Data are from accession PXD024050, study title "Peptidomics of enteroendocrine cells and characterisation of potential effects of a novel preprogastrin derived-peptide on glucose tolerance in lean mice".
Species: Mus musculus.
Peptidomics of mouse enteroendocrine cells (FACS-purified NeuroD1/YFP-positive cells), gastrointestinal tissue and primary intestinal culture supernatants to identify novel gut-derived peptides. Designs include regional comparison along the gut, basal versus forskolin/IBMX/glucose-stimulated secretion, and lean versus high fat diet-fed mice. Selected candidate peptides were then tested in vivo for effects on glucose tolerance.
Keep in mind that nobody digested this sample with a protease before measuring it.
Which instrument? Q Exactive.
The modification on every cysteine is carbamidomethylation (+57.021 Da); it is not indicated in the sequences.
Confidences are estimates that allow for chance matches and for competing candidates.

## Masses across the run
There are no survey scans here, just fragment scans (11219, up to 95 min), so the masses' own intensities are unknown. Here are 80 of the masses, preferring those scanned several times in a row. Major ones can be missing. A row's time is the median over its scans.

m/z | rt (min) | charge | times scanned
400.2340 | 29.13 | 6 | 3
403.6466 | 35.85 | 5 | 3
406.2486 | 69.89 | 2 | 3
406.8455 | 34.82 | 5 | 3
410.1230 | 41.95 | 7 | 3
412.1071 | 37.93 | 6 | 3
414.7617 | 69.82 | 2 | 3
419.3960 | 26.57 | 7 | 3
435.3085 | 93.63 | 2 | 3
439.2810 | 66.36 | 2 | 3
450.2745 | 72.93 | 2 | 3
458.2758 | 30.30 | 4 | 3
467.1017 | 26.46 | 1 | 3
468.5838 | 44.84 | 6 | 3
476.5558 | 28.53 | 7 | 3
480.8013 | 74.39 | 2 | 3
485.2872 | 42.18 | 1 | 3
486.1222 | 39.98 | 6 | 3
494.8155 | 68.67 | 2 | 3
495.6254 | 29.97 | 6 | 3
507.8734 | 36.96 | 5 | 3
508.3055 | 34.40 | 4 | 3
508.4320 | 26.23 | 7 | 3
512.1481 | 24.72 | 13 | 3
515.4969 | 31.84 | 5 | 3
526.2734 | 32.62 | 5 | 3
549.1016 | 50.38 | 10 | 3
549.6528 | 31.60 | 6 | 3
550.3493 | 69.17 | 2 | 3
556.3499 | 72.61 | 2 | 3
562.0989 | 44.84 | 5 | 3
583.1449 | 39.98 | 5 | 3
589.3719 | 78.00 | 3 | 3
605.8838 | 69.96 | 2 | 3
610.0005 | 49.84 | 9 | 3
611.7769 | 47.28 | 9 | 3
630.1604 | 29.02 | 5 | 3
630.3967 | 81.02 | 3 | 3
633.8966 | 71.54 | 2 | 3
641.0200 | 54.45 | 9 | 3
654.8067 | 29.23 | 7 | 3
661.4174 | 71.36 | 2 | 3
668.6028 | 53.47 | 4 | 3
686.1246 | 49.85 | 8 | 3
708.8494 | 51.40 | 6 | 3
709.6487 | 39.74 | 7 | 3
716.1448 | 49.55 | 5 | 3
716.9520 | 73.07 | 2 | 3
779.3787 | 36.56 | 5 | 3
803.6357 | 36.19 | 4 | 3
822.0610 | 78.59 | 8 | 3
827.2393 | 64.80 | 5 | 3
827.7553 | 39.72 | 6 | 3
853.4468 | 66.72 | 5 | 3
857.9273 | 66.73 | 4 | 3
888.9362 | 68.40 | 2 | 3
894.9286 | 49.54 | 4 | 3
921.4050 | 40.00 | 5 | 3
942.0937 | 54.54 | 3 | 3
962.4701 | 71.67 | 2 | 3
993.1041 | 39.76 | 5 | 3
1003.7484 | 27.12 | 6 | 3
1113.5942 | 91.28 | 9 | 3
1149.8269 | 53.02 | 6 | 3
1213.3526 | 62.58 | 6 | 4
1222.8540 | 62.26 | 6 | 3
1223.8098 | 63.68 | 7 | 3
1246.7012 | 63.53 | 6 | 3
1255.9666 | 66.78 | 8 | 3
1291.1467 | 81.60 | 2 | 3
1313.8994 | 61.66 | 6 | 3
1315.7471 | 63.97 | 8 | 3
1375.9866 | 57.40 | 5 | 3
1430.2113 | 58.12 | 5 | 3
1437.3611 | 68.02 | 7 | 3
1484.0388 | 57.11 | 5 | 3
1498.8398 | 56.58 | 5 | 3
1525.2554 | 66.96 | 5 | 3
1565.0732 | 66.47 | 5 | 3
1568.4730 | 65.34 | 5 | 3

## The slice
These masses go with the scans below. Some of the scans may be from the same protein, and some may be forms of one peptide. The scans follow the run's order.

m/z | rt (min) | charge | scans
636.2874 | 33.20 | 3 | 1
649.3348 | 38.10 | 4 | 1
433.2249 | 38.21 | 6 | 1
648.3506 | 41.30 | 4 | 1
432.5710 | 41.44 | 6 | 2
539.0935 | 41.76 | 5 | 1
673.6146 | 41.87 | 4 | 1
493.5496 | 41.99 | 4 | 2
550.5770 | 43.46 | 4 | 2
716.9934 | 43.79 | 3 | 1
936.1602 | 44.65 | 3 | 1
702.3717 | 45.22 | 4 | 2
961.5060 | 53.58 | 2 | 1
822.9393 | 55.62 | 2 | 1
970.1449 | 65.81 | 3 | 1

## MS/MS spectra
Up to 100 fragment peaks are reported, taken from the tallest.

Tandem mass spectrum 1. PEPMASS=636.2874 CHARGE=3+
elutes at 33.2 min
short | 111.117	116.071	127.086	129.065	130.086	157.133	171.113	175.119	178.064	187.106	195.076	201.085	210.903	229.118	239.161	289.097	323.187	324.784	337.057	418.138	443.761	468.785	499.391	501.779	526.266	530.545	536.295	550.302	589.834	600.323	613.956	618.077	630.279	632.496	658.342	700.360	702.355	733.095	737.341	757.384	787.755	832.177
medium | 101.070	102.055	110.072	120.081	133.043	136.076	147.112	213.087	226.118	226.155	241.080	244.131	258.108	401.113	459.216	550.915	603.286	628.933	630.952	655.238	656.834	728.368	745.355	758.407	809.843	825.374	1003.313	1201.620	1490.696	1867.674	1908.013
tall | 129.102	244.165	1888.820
Plausible peptides: {"QECCQAEDKGACLLPK": 0.90}
Ions assigned:
| m/z | ion |
|---|---|
| 101.070 | a(1) |
| 102.055 | immonium E |
| 129.102 | y(1)-H2O |
| 130.086 | y(1)-NH3 |
| 133.043 | immonium C(cam) |
| 147.112 | y(1) |
| 226.155 | y(2)-H2O |
| 241.080 | b(2)-NH3 |
| 244.165 | y(2) |
| 258.108 | b(2) |
| 289.097 | int(GAC) |
| 401.113 | b(3)-NH3 |
| 418.138 | b(3) |
| 443.761 | y(8)++ |
| 630.279 | precursor-H2O+++ |
| 656.834 | y(12)-NH3++ |
| 745.355 | y(13)++ |
| 825.374 | y(14)++ |
| 1003.313 | b(8)-H2O |
| 1201.620 | y(11) |

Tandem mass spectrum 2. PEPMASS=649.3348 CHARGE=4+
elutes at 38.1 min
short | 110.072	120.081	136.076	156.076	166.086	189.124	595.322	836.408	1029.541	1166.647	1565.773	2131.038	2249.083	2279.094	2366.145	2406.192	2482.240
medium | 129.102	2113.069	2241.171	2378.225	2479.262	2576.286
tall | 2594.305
Plausible peptides: {"DTHKSEIAHRFKDLGEEHFKGL": 0.90}
Ions assigned:
| m/z | ion |
|---|---|
| 110.072 | immonium H |
| 120.081 | immonium F |
| 189.124 | y(2) |
| 595.322 | y(15)+++ |
| 1029.541 | y(9) |
| 1565.773 | b(13) |
| 2113.069 | y(18) |
| 2131.038 | b(18) |
| 2241.171 | y(19) |
| 2378.225 | y(20) |
| 2406.192 | b(20) |
| 2479.262 | y(21) |
| 2594.305 | precursor |

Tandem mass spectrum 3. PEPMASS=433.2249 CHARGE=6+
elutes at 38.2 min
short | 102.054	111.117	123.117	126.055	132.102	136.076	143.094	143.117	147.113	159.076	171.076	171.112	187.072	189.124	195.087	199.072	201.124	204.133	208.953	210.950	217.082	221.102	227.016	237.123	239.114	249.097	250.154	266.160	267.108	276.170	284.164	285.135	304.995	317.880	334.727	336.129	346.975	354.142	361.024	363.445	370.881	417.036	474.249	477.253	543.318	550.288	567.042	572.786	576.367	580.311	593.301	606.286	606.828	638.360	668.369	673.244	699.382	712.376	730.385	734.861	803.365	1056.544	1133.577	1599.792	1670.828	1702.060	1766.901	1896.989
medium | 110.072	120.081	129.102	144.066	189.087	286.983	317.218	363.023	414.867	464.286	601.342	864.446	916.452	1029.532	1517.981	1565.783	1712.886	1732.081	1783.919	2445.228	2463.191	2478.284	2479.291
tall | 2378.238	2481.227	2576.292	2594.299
Same neutral mass as scan 2, in a different charge state and at about the same time. The peaks in common include that scan's b(13), y(2), y(9), y(20) and y(21).
Plausible peptides: {"DTHKSEIAHRFKDLGEEHFKGL": 0.99}
Ions assigned:
| m/z | ion |
|---|---|
| 102.054 | immonium E |
| 110.072 | immonium H |
| 120.081 | immonium F |
| 132.102 | y(1) |
| 171.112 | y(2)-H2O |
| 189.087 | a(2) |
| 189.124 | y(2) |
| 199.072 | b(2)-H2O |
| 201.124 | y(5)+++ |
| 217.082 | b(2) |
| 285.135 | b(5)++ |
| 317.218 | y(3) |
| 336.129 | b(3)-H2O |
| 354.142 | b(3) |
| 464.286 | y(4) |
| 572.786 | y(10)++ |
| 601.342 | y(5) |
| 712.376 | y(6)-H2O |
| 730.385 | y(6) |
| 916.452 | y(8) |
| 1029.532 | y(9) |
| 1565.783 | b(13) |
| 1712.886 | y(14) |
| 1766.901 | y(15)-NH3 |
| 1783.919 | y(15) |
| 1896.989 | y(16) |
| 2378.238 | y(20) |
| 2445.228 | b(21)-H2O |
| 2463.191 | b(21) |
| 2479.291 | y(21) |
| 2594.299 | precursor |

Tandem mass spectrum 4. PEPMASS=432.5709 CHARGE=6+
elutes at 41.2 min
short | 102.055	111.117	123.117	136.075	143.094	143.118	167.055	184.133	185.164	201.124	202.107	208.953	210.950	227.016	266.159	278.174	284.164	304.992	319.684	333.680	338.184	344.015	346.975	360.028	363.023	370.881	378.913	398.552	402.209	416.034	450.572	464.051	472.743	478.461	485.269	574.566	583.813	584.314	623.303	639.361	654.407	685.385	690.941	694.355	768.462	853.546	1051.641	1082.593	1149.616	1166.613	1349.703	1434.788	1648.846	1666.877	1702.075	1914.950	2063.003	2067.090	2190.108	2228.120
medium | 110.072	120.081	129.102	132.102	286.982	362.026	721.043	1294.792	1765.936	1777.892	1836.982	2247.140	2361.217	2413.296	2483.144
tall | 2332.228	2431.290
Plausible peptides: {"HKSEIAHRFKDLGEEHFKGLVL": 0.90}
Ions assigned:
| m/z | ion |
|---|---|
| 102.055 | immonium E |
| 110.072 | immonium H |
| 120.081 | immonium F |
| 132.102 | y(1) |
| 266.159 | b(2) |
| 333.680 | b(6)++ |
| 402.209 | b(7)++ |
| 450.572 | b(11)+++ |
| 1349.703 | b(11) |
| 1648.846 | b(14) |
| 1777.892 | b(15) |
| 1914.950 | b(16) |
| 2190.108 | b(18) |
| 2247.140 | b(19) |

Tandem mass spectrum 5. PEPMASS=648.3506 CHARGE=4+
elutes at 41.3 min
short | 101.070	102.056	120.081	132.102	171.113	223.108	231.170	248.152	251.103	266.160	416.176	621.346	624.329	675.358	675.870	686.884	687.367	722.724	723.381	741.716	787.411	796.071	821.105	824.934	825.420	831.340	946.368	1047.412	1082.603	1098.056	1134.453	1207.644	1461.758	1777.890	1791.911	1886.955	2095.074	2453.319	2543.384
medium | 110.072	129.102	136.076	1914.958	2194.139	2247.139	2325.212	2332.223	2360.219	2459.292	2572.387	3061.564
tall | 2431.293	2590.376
Same neutral mass as scan 4, in a different charge state and at about the same time. The peaks in common include scan 4's b(2), b(15), b(16), b(19) and y(1).
Plausible peptides: {"HKSEIAHRFKDLGEEHFKGLVL": 0.90}
Ions assigned:
| m/z | ion |
|---|---|
| 102.056 | immonium E |
| 110.072 | immonium H |
| 120.081 | immonium F |
| 132.102 | y(1) |
| 231.170 | y(2) |
| 248.152 | b(2)-H2O |
| 266.160 | b(2) |
| 621.346 | y(11)++ |
| 675.358 | b(11)++ |
| 723.381 | b(12)-NH3++ |
| 787.411 | b(20)+++ |
| 824.934 | b(14)++ |
| 1777.890 | b(15) |
| 1886.955 | a(16) |
| 1914.958 | b(16) |
| 2247.139 | b(19) |
| 2325.212 | y(20) |
| 2332.223 | a(20) |
| 2360.219 | b(20) |
| 2431.293 | a(21) |
| 2453.319 | y(21) |
| 2459.292 | b(21) |
| 2590.376 | precursor |

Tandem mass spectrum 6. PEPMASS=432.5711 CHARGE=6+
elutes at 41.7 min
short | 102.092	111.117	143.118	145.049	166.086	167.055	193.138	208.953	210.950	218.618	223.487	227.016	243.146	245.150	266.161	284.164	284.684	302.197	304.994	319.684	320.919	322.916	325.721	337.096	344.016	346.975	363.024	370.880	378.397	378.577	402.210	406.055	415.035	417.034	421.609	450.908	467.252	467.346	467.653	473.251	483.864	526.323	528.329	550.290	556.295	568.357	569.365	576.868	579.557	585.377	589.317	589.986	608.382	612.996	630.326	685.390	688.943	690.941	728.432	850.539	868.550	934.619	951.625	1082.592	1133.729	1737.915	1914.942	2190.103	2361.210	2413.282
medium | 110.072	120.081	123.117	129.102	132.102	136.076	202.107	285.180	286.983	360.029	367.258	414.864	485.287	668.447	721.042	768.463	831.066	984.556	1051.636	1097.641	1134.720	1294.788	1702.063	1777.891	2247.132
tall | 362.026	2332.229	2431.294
The same precursor as scan 4. Recurring here: that scan's b(2), b(7)++, b(15), b(16), b(18), b(19) and y(1).
Plausible peptides: {"HKSEIAHRFKDLGEEHFKGLVL": 0.90}
Ions assigned:
| m/z | ion |
|---|---|
| 110.072 | immonium H |
| 120.081 | immonium F |
| 132.102 | y(1) |
| 266.161 | b(2) |
| 402.210 | b(7)++ |
| 550.290 | b(14)+++ |
| 556.295 | y(10)-NH3++ |
| 1777.891 | b(15) |
| 1914.942 | b(16) |
| 2190.103 | b(18) |
| 2247.132 | b(19) |

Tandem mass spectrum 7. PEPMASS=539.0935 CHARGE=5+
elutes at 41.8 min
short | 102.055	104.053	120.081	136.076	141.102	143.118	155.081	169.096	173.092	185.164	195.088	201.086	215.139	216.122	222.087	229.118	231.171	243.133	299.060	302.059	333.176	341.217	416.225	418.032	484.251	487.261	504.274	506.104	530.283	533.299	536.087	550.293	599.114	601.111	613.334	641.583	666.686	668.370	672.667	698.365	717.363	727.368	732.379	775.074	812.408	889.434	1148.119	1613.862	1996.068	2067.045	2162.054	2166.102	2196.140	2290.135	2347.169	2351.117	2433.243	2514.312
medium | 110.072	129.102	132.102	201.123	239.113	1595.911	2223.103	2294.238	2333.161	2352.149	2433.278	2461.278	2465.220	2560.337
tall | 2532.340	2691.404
Compared with scan 5, the neutral mass is about 101.06 Da heavier. Recurring here: that scan's y(1) and y(2). Moved by the same mass: scan 5's b(20) to 2461.278 (b(21) here), b(21) to 2560.337 (b(22) here).
Plausible peptides: {"THKSEIAHRFKDLGEEHFKGLVL": 0.90}
Ions assigned:
| m/z | ion |
|---|---|
| 102.055 | immonium E |
| 110.072 | immonium H |
| 120.081 | immonium F |
| 132.102 | y(1) |
| 231.171 | y(2) |
| 239.113 | b(2) |
| 484.251 | b(12)+++ |
| 668.370 | b(11)++ |
| 672.667 | b(17)+++ |
| 717.363 | b(12)-NH3++ |
| 1613.862 | y(14)-H2O |
| 1996.068 | y(17) |
| 2433.278 | a(21) |
| 2461.278 | b(21) |
| 2532.340 | a(22) |
| 2560.337 | b(22) |

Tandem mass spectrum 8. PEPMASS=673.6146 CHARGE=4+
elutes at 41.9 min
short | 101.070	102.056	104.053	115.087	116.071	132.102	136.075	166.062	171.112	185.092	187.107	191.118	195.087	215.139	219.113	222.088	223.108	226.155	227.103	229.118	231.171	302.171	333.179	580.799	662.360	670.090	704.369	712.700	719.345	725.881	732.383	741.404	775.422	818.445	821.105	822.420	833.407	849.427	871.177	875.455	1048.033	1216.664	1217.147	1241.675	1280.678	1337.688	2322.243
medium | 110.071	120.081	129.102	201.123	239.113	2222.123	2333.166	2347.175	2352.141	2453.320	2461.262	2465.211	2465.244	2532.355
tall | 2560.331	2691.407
Same neutral mass as scan 7, at another charge and at about the same time. The peaks in common include that scan's b(2), b(21), b(22), y(1) and y(2).
Plausible peptides: {"THKSEIAHRFKDLGEEHFKGLVL": 0.60}
Ions assigned:
| m/z | ion |
|---|---|
| 102.056 | immonium E |
| 110.071 | immonium H |
| 120.081 | immonium F |
| 132.102 | y(1) |
| 219.113 | b(4)-NH3++ |
| 231.171 | y(2) |
| 239.113 | b(2) |
| 725.881 | b(12)++ |
| 818.445 | y(21)+++ |
| 821.105 | b(21)+++ |
| 875.455 | b(15)++ |
| 1241.675 | y(11) |
| 1280.678 | b(22)++ |
| 2453.320 | y(21) |
| 2461.262 | b(21) |
| 2532.355 | a(22) |
| 2560.331 | b(22) |

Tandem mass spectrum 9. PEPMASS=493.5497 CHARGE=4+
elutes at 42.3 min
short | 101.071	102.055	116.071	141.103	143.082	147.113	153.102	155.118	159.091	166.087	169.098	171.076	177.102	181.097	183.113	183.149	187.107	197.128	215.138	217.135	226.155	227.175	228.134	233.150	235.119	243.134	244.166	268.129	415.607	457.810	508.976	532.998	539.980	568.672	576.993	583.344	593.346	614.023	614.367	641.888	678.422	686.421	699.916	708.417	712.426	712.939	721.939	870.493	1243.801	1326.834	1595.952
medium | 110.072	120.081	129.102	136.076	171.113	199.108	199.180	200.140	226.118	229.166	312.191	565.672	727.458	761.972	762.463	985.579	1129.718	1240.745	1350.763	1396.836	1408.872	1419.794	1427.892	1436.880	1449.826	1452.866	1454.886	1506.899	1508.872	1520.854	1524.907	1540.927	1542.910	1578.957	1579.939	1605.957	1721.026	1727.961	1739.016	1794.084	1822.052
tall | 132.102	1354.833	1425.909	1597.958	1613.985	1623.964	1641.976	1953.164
Plausible peptides: {"LIVRYTRKVPQVSTPTL": 0.99}
Ions assigned:
| m/z | ion |
|---|---|
| 101.071 | immonium Q |
| 132.102 | y(1) |
| 136.076 | immonium Y |
| 169.098 | int(VS-H2O) |
| 171.113 | int(TP-CO) |
| 181.097 | int(TP-H2O) |
| 187.107 | int(VS) |
| 197.128 | int(VP) |
| 199.108 | int(TP) |
| 199.180 | a(2) |
| 200.140 | int(QV-CO) |
| 215.138 | y(2)-H2O |
| 226.118 | int(PQ) |
| 227.175 | b(2) |
| 228.134 | int(QV) |
| 233.150 | y(2) |
| 312.191 | y(3)-H2O |
| 614.023 | b(16)+++ |
| 727.458 | b(12)++ |
| 761.972 | b(13)-H2O++ |
| 762.463 | b(13)-NH3++ |
| 1129.718 | b(9) |
| 1326.834 | a(11) |
| 1354.833 | b(11) |
| 1436.880 | b(12)-NH3 |
| 1540.927 | b(13) |
| 1613.985 | a(14) |
| 1623.964 | b(14)-H2O |
| 1641.976 | b(14) |
| 1721.026 | b(15)-H2O |
| 1727.961 | y(15)-NH3 |
| 1739.016 | b(15) |
| 1822.052 | b(16)-H2O |

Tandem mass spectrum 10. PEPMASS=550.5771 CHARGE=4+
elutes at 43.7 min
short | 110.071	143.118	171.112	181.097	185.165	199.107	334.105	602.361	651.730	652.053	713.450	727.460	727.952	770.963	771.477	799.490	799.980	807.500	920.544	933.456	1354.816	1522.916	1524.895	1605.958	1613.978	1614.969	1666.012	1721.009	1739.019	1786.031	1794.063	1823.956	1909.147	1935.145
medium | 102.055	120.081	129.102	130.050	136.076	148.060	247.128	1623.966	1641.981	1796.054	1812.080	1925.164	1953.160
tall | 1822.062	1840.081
Compared with scan 9, this peptide measures about 228.11 Da heavier. Recurring here: scan 9's b(11), b(12)++, b(14) and b(15).
Plausible peptides: {"LIVRYTRKVPQVSTPTLVE": 0.90}
Ions assigned:
| m/z | ion |
|---|---|
| 102.055 | immonium E |
| 130.050 | y(1)-H2O |
| 136.076 | immonium Y |
| 148.060 | y(1) |
| 171.112 | int(TP-CO) |
| 181.097 | int(TP-H2O) |
| 199.107 | int(TP) |
| 247.128 | y(2) |
| 651.730 | b(17)+++ |
| 727.460 | b(12)++ |
| 770.963 | b(13)++ |
| 920.544 | b(16)++ |
| 1354.816 | b(11) |
| 1522.916 | b(13)-H2O |
| 1613.978 | a(14) |
| 1614.969 | a(14) 13C |
| 1623.966 | b(14)-H2O |
| 1641.981 | b(14) |
| 1721.009 | b(15)-H2O |
| 1739.019 | b(15) |
| 1812.080 | a(16) |
| 1822.062 | b(16)-H2O |
| 1840.081 | b(16) |
| 1925.164 | a(17) |
| 1935.145 | b(17)-H2O |
| 1953.160 | b(17) |

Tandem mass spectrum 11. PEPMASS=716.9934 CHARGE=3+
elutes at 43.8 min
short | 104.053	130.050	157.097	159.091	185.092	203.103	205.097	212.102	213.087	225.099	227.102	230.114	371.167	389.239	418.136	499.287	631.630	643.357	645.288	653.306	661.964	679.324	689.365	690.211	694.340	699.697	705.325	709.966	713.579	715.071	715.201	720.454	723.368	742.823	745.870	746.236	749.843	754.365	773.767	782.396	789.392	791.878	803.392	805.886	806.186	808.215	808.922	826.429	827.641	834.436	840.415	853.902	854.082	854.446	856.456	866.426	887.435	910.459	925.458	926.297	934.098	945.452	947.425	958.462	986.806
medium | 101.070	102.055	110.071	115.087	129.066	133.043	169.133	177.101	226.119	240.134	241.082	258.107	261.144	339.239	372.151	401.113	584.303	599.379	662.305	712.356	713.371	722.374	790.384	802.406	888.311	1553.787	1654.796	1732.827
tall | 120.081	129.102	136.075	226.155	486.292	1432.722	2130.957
Relative to scan 1, the neutral mass is about 242.12 Da heavier. Recurring here: that scan's b(2) and b(3). Moved by the same mass, divided by the ion's charge: scan 1's y(1) to 389.239 (y(3) here), y(2) to 486.292 (y(4) here), y(13)++ to 866.426 (y(15)++ here).
Plausible peptides: {"QECCQAEDKGACLLPKIE": 0.90}
Ions assigned:
| m/z | ion |
|---|---|
| 101.070 | a(1) |
| 102.055 | immonium E |
| 130.050 | y(1)-H2O |
| 133.043 | immonium C(cam) |
| 230.114 | a(2) |
| 241.082 | b(2)-NH3 |
| 258.107 | b(2) |
| 261.144 | y(2) |
| 389.239 | y(3) |
| 401.113 | b(3)-NH3 |
| 418.136 | b(3) |
| 486.292 | y(4) |
| 599.379 | y(5) |
| 713.371 | y(13)-H2O++ |
| 722.374 | y(13)++ |
| 866.426 | y(15)++ |
| 888.311 | b(7)-H2O |
| 1553.787 | y(14)-H2O |

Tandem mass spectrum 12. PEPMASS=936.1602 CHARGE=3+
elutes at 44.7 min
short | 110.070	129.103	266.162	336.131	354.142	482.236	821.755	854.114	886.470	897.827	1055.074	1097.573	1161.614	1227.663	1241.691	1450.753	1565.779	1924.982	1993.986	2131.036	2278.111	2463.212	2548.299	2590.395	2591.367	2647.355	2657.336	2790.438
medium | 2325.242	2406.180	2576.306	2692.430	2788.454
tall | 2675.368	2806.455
Compared with scan 7, the neutral mass is about 115.03 Da heavier. Shifted by that mass: that scan's b(2) to 354.142 (b(3) here), b(21) to 2576.306 (b(22) here), b(22) to 2675.368 (b(23) here).
Plausible peptides: {"DTHKSEIAHRFKDLGEEHFKGLVL": 0.99}
Ions assigned:
| m/z | ion |
|---|---|
| 110.070 | immonium H |
| 266.162 | int(HK) |
| 336.131 | b(3)-H2O |
| 354.142 | b(3) |
| 482.236 | b(4) |
| 1055.074 | y(18)++ |
| 1241.691 | y(11) |
| 1450.753 | b(12) |
| 1565.779 | b(13) |
| 1993.986 | b(17) |
| 2131.036 | b(18) |
| 2278.111 | b(19) |
| 2325.242 | y(20) |
| 2406.180 | b(20) |
| 2463.212 | b(21) |
| 2548.299 | a(22) |
| 2576.306 | b(22) |
| 2590.395 | y(22) |
| 2657.336 | b(23)-H2O |
| 2675.368 | b(23) |
| 2806.455 | precursor |

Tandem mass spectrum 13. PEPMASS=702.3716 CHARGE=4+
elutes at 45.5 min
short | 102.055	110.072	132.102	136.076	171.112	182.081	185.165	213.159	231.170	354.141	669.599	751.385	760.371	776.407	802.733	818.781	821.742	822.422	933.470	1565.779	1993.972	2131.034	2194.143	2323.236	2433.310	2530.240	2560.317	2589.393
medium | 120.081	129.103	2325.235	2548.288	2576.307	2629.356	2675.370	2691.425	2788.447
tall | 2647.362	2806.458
Same neutral mass as scan 12, in a different charge state. Shared peaks include that scan's b(3), b(13), b(17), b(18), b(22), b(23) and y(20).
Plausible peptides: {"DTHKSEIAHRFKDLGEEHFKGLVL": 0.90}
Ions assigned:
| m/z | ion |
|---|---|
| 102.055 | immonium E |
| 110.072 | immonium H |
| 120.081 | immonium F |
| 132.102 | y(1) |
| 213.159 | y(2)-H2O |
| 231.170 | y(2) |
| 354.141 | b(3) |
| 802.733 | b(20)+++ |
| 821.742 | b(21)+++ |
| 1565.779 | b(13) |
| 1993.972 | b(17) |
| 2131.034 | b(18) |
| 2325.235 | y(20) |
| 2576.307 | b(22) |
| 2647.362 | a(23) |
| 2675.370 | b(23) |
| 2691.425 | y(23) |
| 2806.458 | precursor |

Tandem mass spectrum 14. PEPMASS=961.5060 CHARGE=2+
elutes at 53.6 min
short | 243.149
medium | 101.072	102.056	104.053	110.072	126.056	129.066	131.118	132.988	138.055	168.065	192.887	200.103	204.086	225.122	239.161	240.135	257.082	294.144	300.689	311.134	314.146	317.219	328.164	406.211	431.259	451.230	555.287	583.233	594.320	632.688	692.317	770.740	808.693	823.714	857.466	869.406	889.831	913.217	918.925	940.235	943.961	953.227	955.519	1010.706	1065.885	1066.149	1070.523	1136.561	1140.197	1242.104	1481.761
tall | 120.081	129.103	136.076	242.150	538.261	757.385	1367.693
Plausible peptides: {"IQAQNPSIDVVYYNKGL": 0.99}
Ions assigned:
| m/z | ion |
|---|---|
| 101.072 | immonium Q |
| 136.076 | immonium Y |
| 225.122 | b(2)-NH3 |
| 242.150 | b(2) |
| 314.146 | int(AQN) |
| 317.219 | y(3) |
| 431.259 | y(4) |
| 538.261 | b(5)-NH3 |
| 555.287 | b(5) |
| 594.320 | y(5) |
| 757.385 | y(6) |
| 955.519 | y(8) |
| 1481.761 | y(13) |

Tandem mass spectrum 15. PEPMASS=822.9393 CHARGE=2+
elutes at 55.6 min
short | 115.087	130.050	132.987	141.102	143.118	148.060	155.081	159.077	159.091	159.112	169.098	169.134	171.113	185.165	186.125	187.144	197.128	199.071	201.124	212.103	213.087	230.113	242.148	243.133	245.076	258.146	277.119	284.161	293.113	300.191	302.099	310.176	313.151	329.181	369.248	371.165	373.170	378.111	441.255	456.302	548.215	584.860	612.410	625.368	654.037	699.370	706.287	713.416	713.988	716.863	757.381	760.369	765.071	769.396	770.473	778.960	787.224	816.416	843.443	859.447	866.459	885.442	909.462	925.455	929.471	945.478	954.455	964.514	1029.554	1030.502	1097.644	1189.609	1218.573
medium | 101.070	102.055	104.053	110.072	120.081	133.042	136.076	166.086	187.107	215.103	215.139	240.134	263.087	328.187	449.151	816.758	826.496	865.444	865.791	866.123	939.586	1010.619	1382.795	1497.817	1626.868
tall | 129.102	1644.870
Plausible peptides: {"(+42.01)-ATLKEKLIASVADDE": 0.99}
Ions assigned:
| m/z | ion |
|---|---|
| 102.055 | immonium E |
| 130.050 | y(1)-H2O |
| 148.060 | y(1) |
| 187.107 | a(2) |
| 215.103 | b(2) |
| 240.134 | int(ASV-H2O) |
| 245.076 | y(2)-H2O |
| 258.146 | int(ASV) |
| 263.087 | y(2) |
| 300.191 | a(3) |
| 302.099 | int(ADD) |
| 310.176 | b(3)-H2O |
| 328.187 | b(3) |
| 329.181 | int(ASVA) |
| 373.170 | int(SVAD) |
| 378.111 | y(3) |
| 449.151 | y(4) |
| 548.215 | y(5) |
| 706.287 | y(7) |
| 713.416 | b(6) |
| 826.496 | b(7) |
| 939.586 | b(8) |
| 1010.619 | b(9) |
| 1097.644 | b(10) |
| 1189.609 | y(11) |
| 1382.795 | b(13) |
| 1497.817 | b(14) |
| 1644.870 | precursor |

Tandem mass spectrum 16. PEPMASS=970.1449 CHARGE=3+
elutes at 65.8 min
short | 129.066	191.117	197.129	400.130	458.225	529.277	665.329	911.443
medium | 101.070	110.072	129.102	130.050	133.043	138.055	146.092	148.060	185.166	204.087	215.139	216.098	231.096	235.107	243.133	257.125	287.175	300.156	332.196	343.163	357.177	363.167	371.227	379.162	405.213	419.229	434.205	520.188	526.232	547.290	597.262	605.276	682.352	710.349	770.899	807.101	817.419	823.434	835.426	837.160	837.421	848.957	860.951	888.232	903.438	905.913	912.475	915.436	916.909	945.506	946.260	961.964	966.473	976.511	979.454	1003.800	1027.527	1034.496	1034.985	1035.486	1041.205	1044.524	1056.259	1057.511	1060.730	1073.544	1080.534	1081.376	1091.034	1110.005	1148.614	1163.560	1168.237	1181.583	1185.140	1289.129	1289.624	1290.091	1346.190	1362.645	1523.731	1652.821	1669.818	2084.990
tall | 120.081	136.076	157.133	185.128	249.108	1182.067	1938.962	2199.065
Plausible peptides: {"IAFSQYLQQCPFDEHVKLVNELTE": 0.99}
Ions assigned:
| m/z | ion |
|---|---|
| 101.070 | immonium Q |
| 110.072 | immonium H |
| 120.081 | immonium F |
| 130.050 | y(1)-H2O |
| 133.043 | immonium C(cam) |
| 136.076 | immonium Y |
| 148.060 | y(1) |
| 157.133 | a(2) |
| 185.128 | b(2) |
| 197.129 | int(LT-H2O) |
| 215.139 | int(LT) |
| 216.098 | int(SQ) |
| 231.096 | y(2)-H2O |
| 235.107 | int(FS) |
| 243.133 | int(EL) |
| 249.108 | y(2) |
| 257.125 | int(QQ) |
| 332.196 | b(3) |
| 343.163 | int(VNE) |
| 357.177 | int(NEL) |
| 363.167 | int(FSQ) |
| 379.162 | int(SQY) |
| 405.213 | int(QYL) |
| 419.229 | b(4) |
| 434.205 | int(AFSQ) |
| 458.225 | int(NELT) |
| 520.188 | int(CPFD) |
| 526.232 | int(FSQY) |
| 529.277 | b(5)-H2O |
| 547.290 | b(5) |
| 605.276 | y(5) |
| 682.352 | a(6) |
| 710.349 | b(6) |
| 817.419 | y(7) |
| 823.434 | b(7) |
| 835.426 | y(14)++ |
| 915.436 | y(15)++ |
| 979.454 | y(16)++ |
| 1034.496 | y(17)-H2O++ |
| 1034.985 | y(17)-NH3++ |
| 1091.034 | y(18)-H2O++ |
| 1181.583 | y(19)++ |
| 1289.129 | y(21)++ |
| 1362.645 | y(22)++ |
| 1652.821 | y(14)-NH3 |
| 1669.818 | y(14) |
| 2199.065 | y(18) |

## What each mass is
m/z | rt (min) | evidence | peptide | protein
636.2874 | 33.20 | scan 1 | QECCQAEDKGACLLPK | ALB of Bos taurus, a contaminant
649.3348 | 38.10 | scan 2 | DTHKSEIAHRFKDLGEEHFKGL | ALB of Bos taurus, a contaminant
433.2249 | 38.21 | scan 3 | DTHKSEIAHRFKDLGEEHFKGL | ALB of Bos taurus, a contaminant
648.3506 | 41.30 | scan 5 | HKSEIAHRFKDLGEEHFKGLVL | ALB of Bos taurus, a contaminant
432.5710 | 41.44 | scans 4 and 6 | HKSEIAHRFKDLGEEHFKGLVL | ALB of Bos taurus, a contaminant
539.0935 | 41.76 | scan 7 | THKSEIAHRFKDLGEEHFKGLVL | ALB of Bos taurus, a contaminant
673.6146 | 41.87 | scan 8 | THKSEIAHRFKDLGEEHFKGLVL (uncertain) | ALB of Bos taurus, a contaminant, if the peptide is right
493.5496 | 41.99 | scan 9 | LIVRYTRKVPQVSTPTL | ALB of Bos taurus, a contaminant
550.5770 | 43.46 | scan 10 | LIVRYTRKVPQVSTPTLVE | ALB of Bos taurus, a contaminant
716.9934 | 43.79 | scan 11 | QECCQAEDKGACLLPKIE | ALB of Bos taurus, a contaminant
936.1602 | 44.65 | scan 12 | DTHKSEIAHRFKDLGEEHFKGLVL | ALB of Bos taurus, a contaminant
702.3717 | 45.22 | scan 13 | DTHKSEIAHRFKDLGEEHFKGLVL | ALB of Bos taurus, a contaminant
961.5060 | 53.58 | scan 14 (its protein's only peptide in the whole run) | IQAQNPSIDVVYYNKGL | Sfxn3 (rests on one peptide)
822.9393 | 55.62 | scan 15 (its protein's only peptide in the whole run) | (+42.01)-ATLKEKLIASVADDE | Ldhb (rests on one peptide)
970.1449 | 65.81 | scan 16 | IAFSQYLQQCPFDEHVKLVNELTE | ALB of Bos taurus, a contaminant

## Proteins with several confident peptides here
- Scans 1, 2, 3, 4, 5, 6, 7, 9, 10, 11, 12, 13 and 16: 9 peptides of Albumin (ALB, P02769, Bos taurus), a common contaminant. These scans cover residues 25-72, 189-206 and 430-448 of its 607 residues. Scan 8 may belong here too.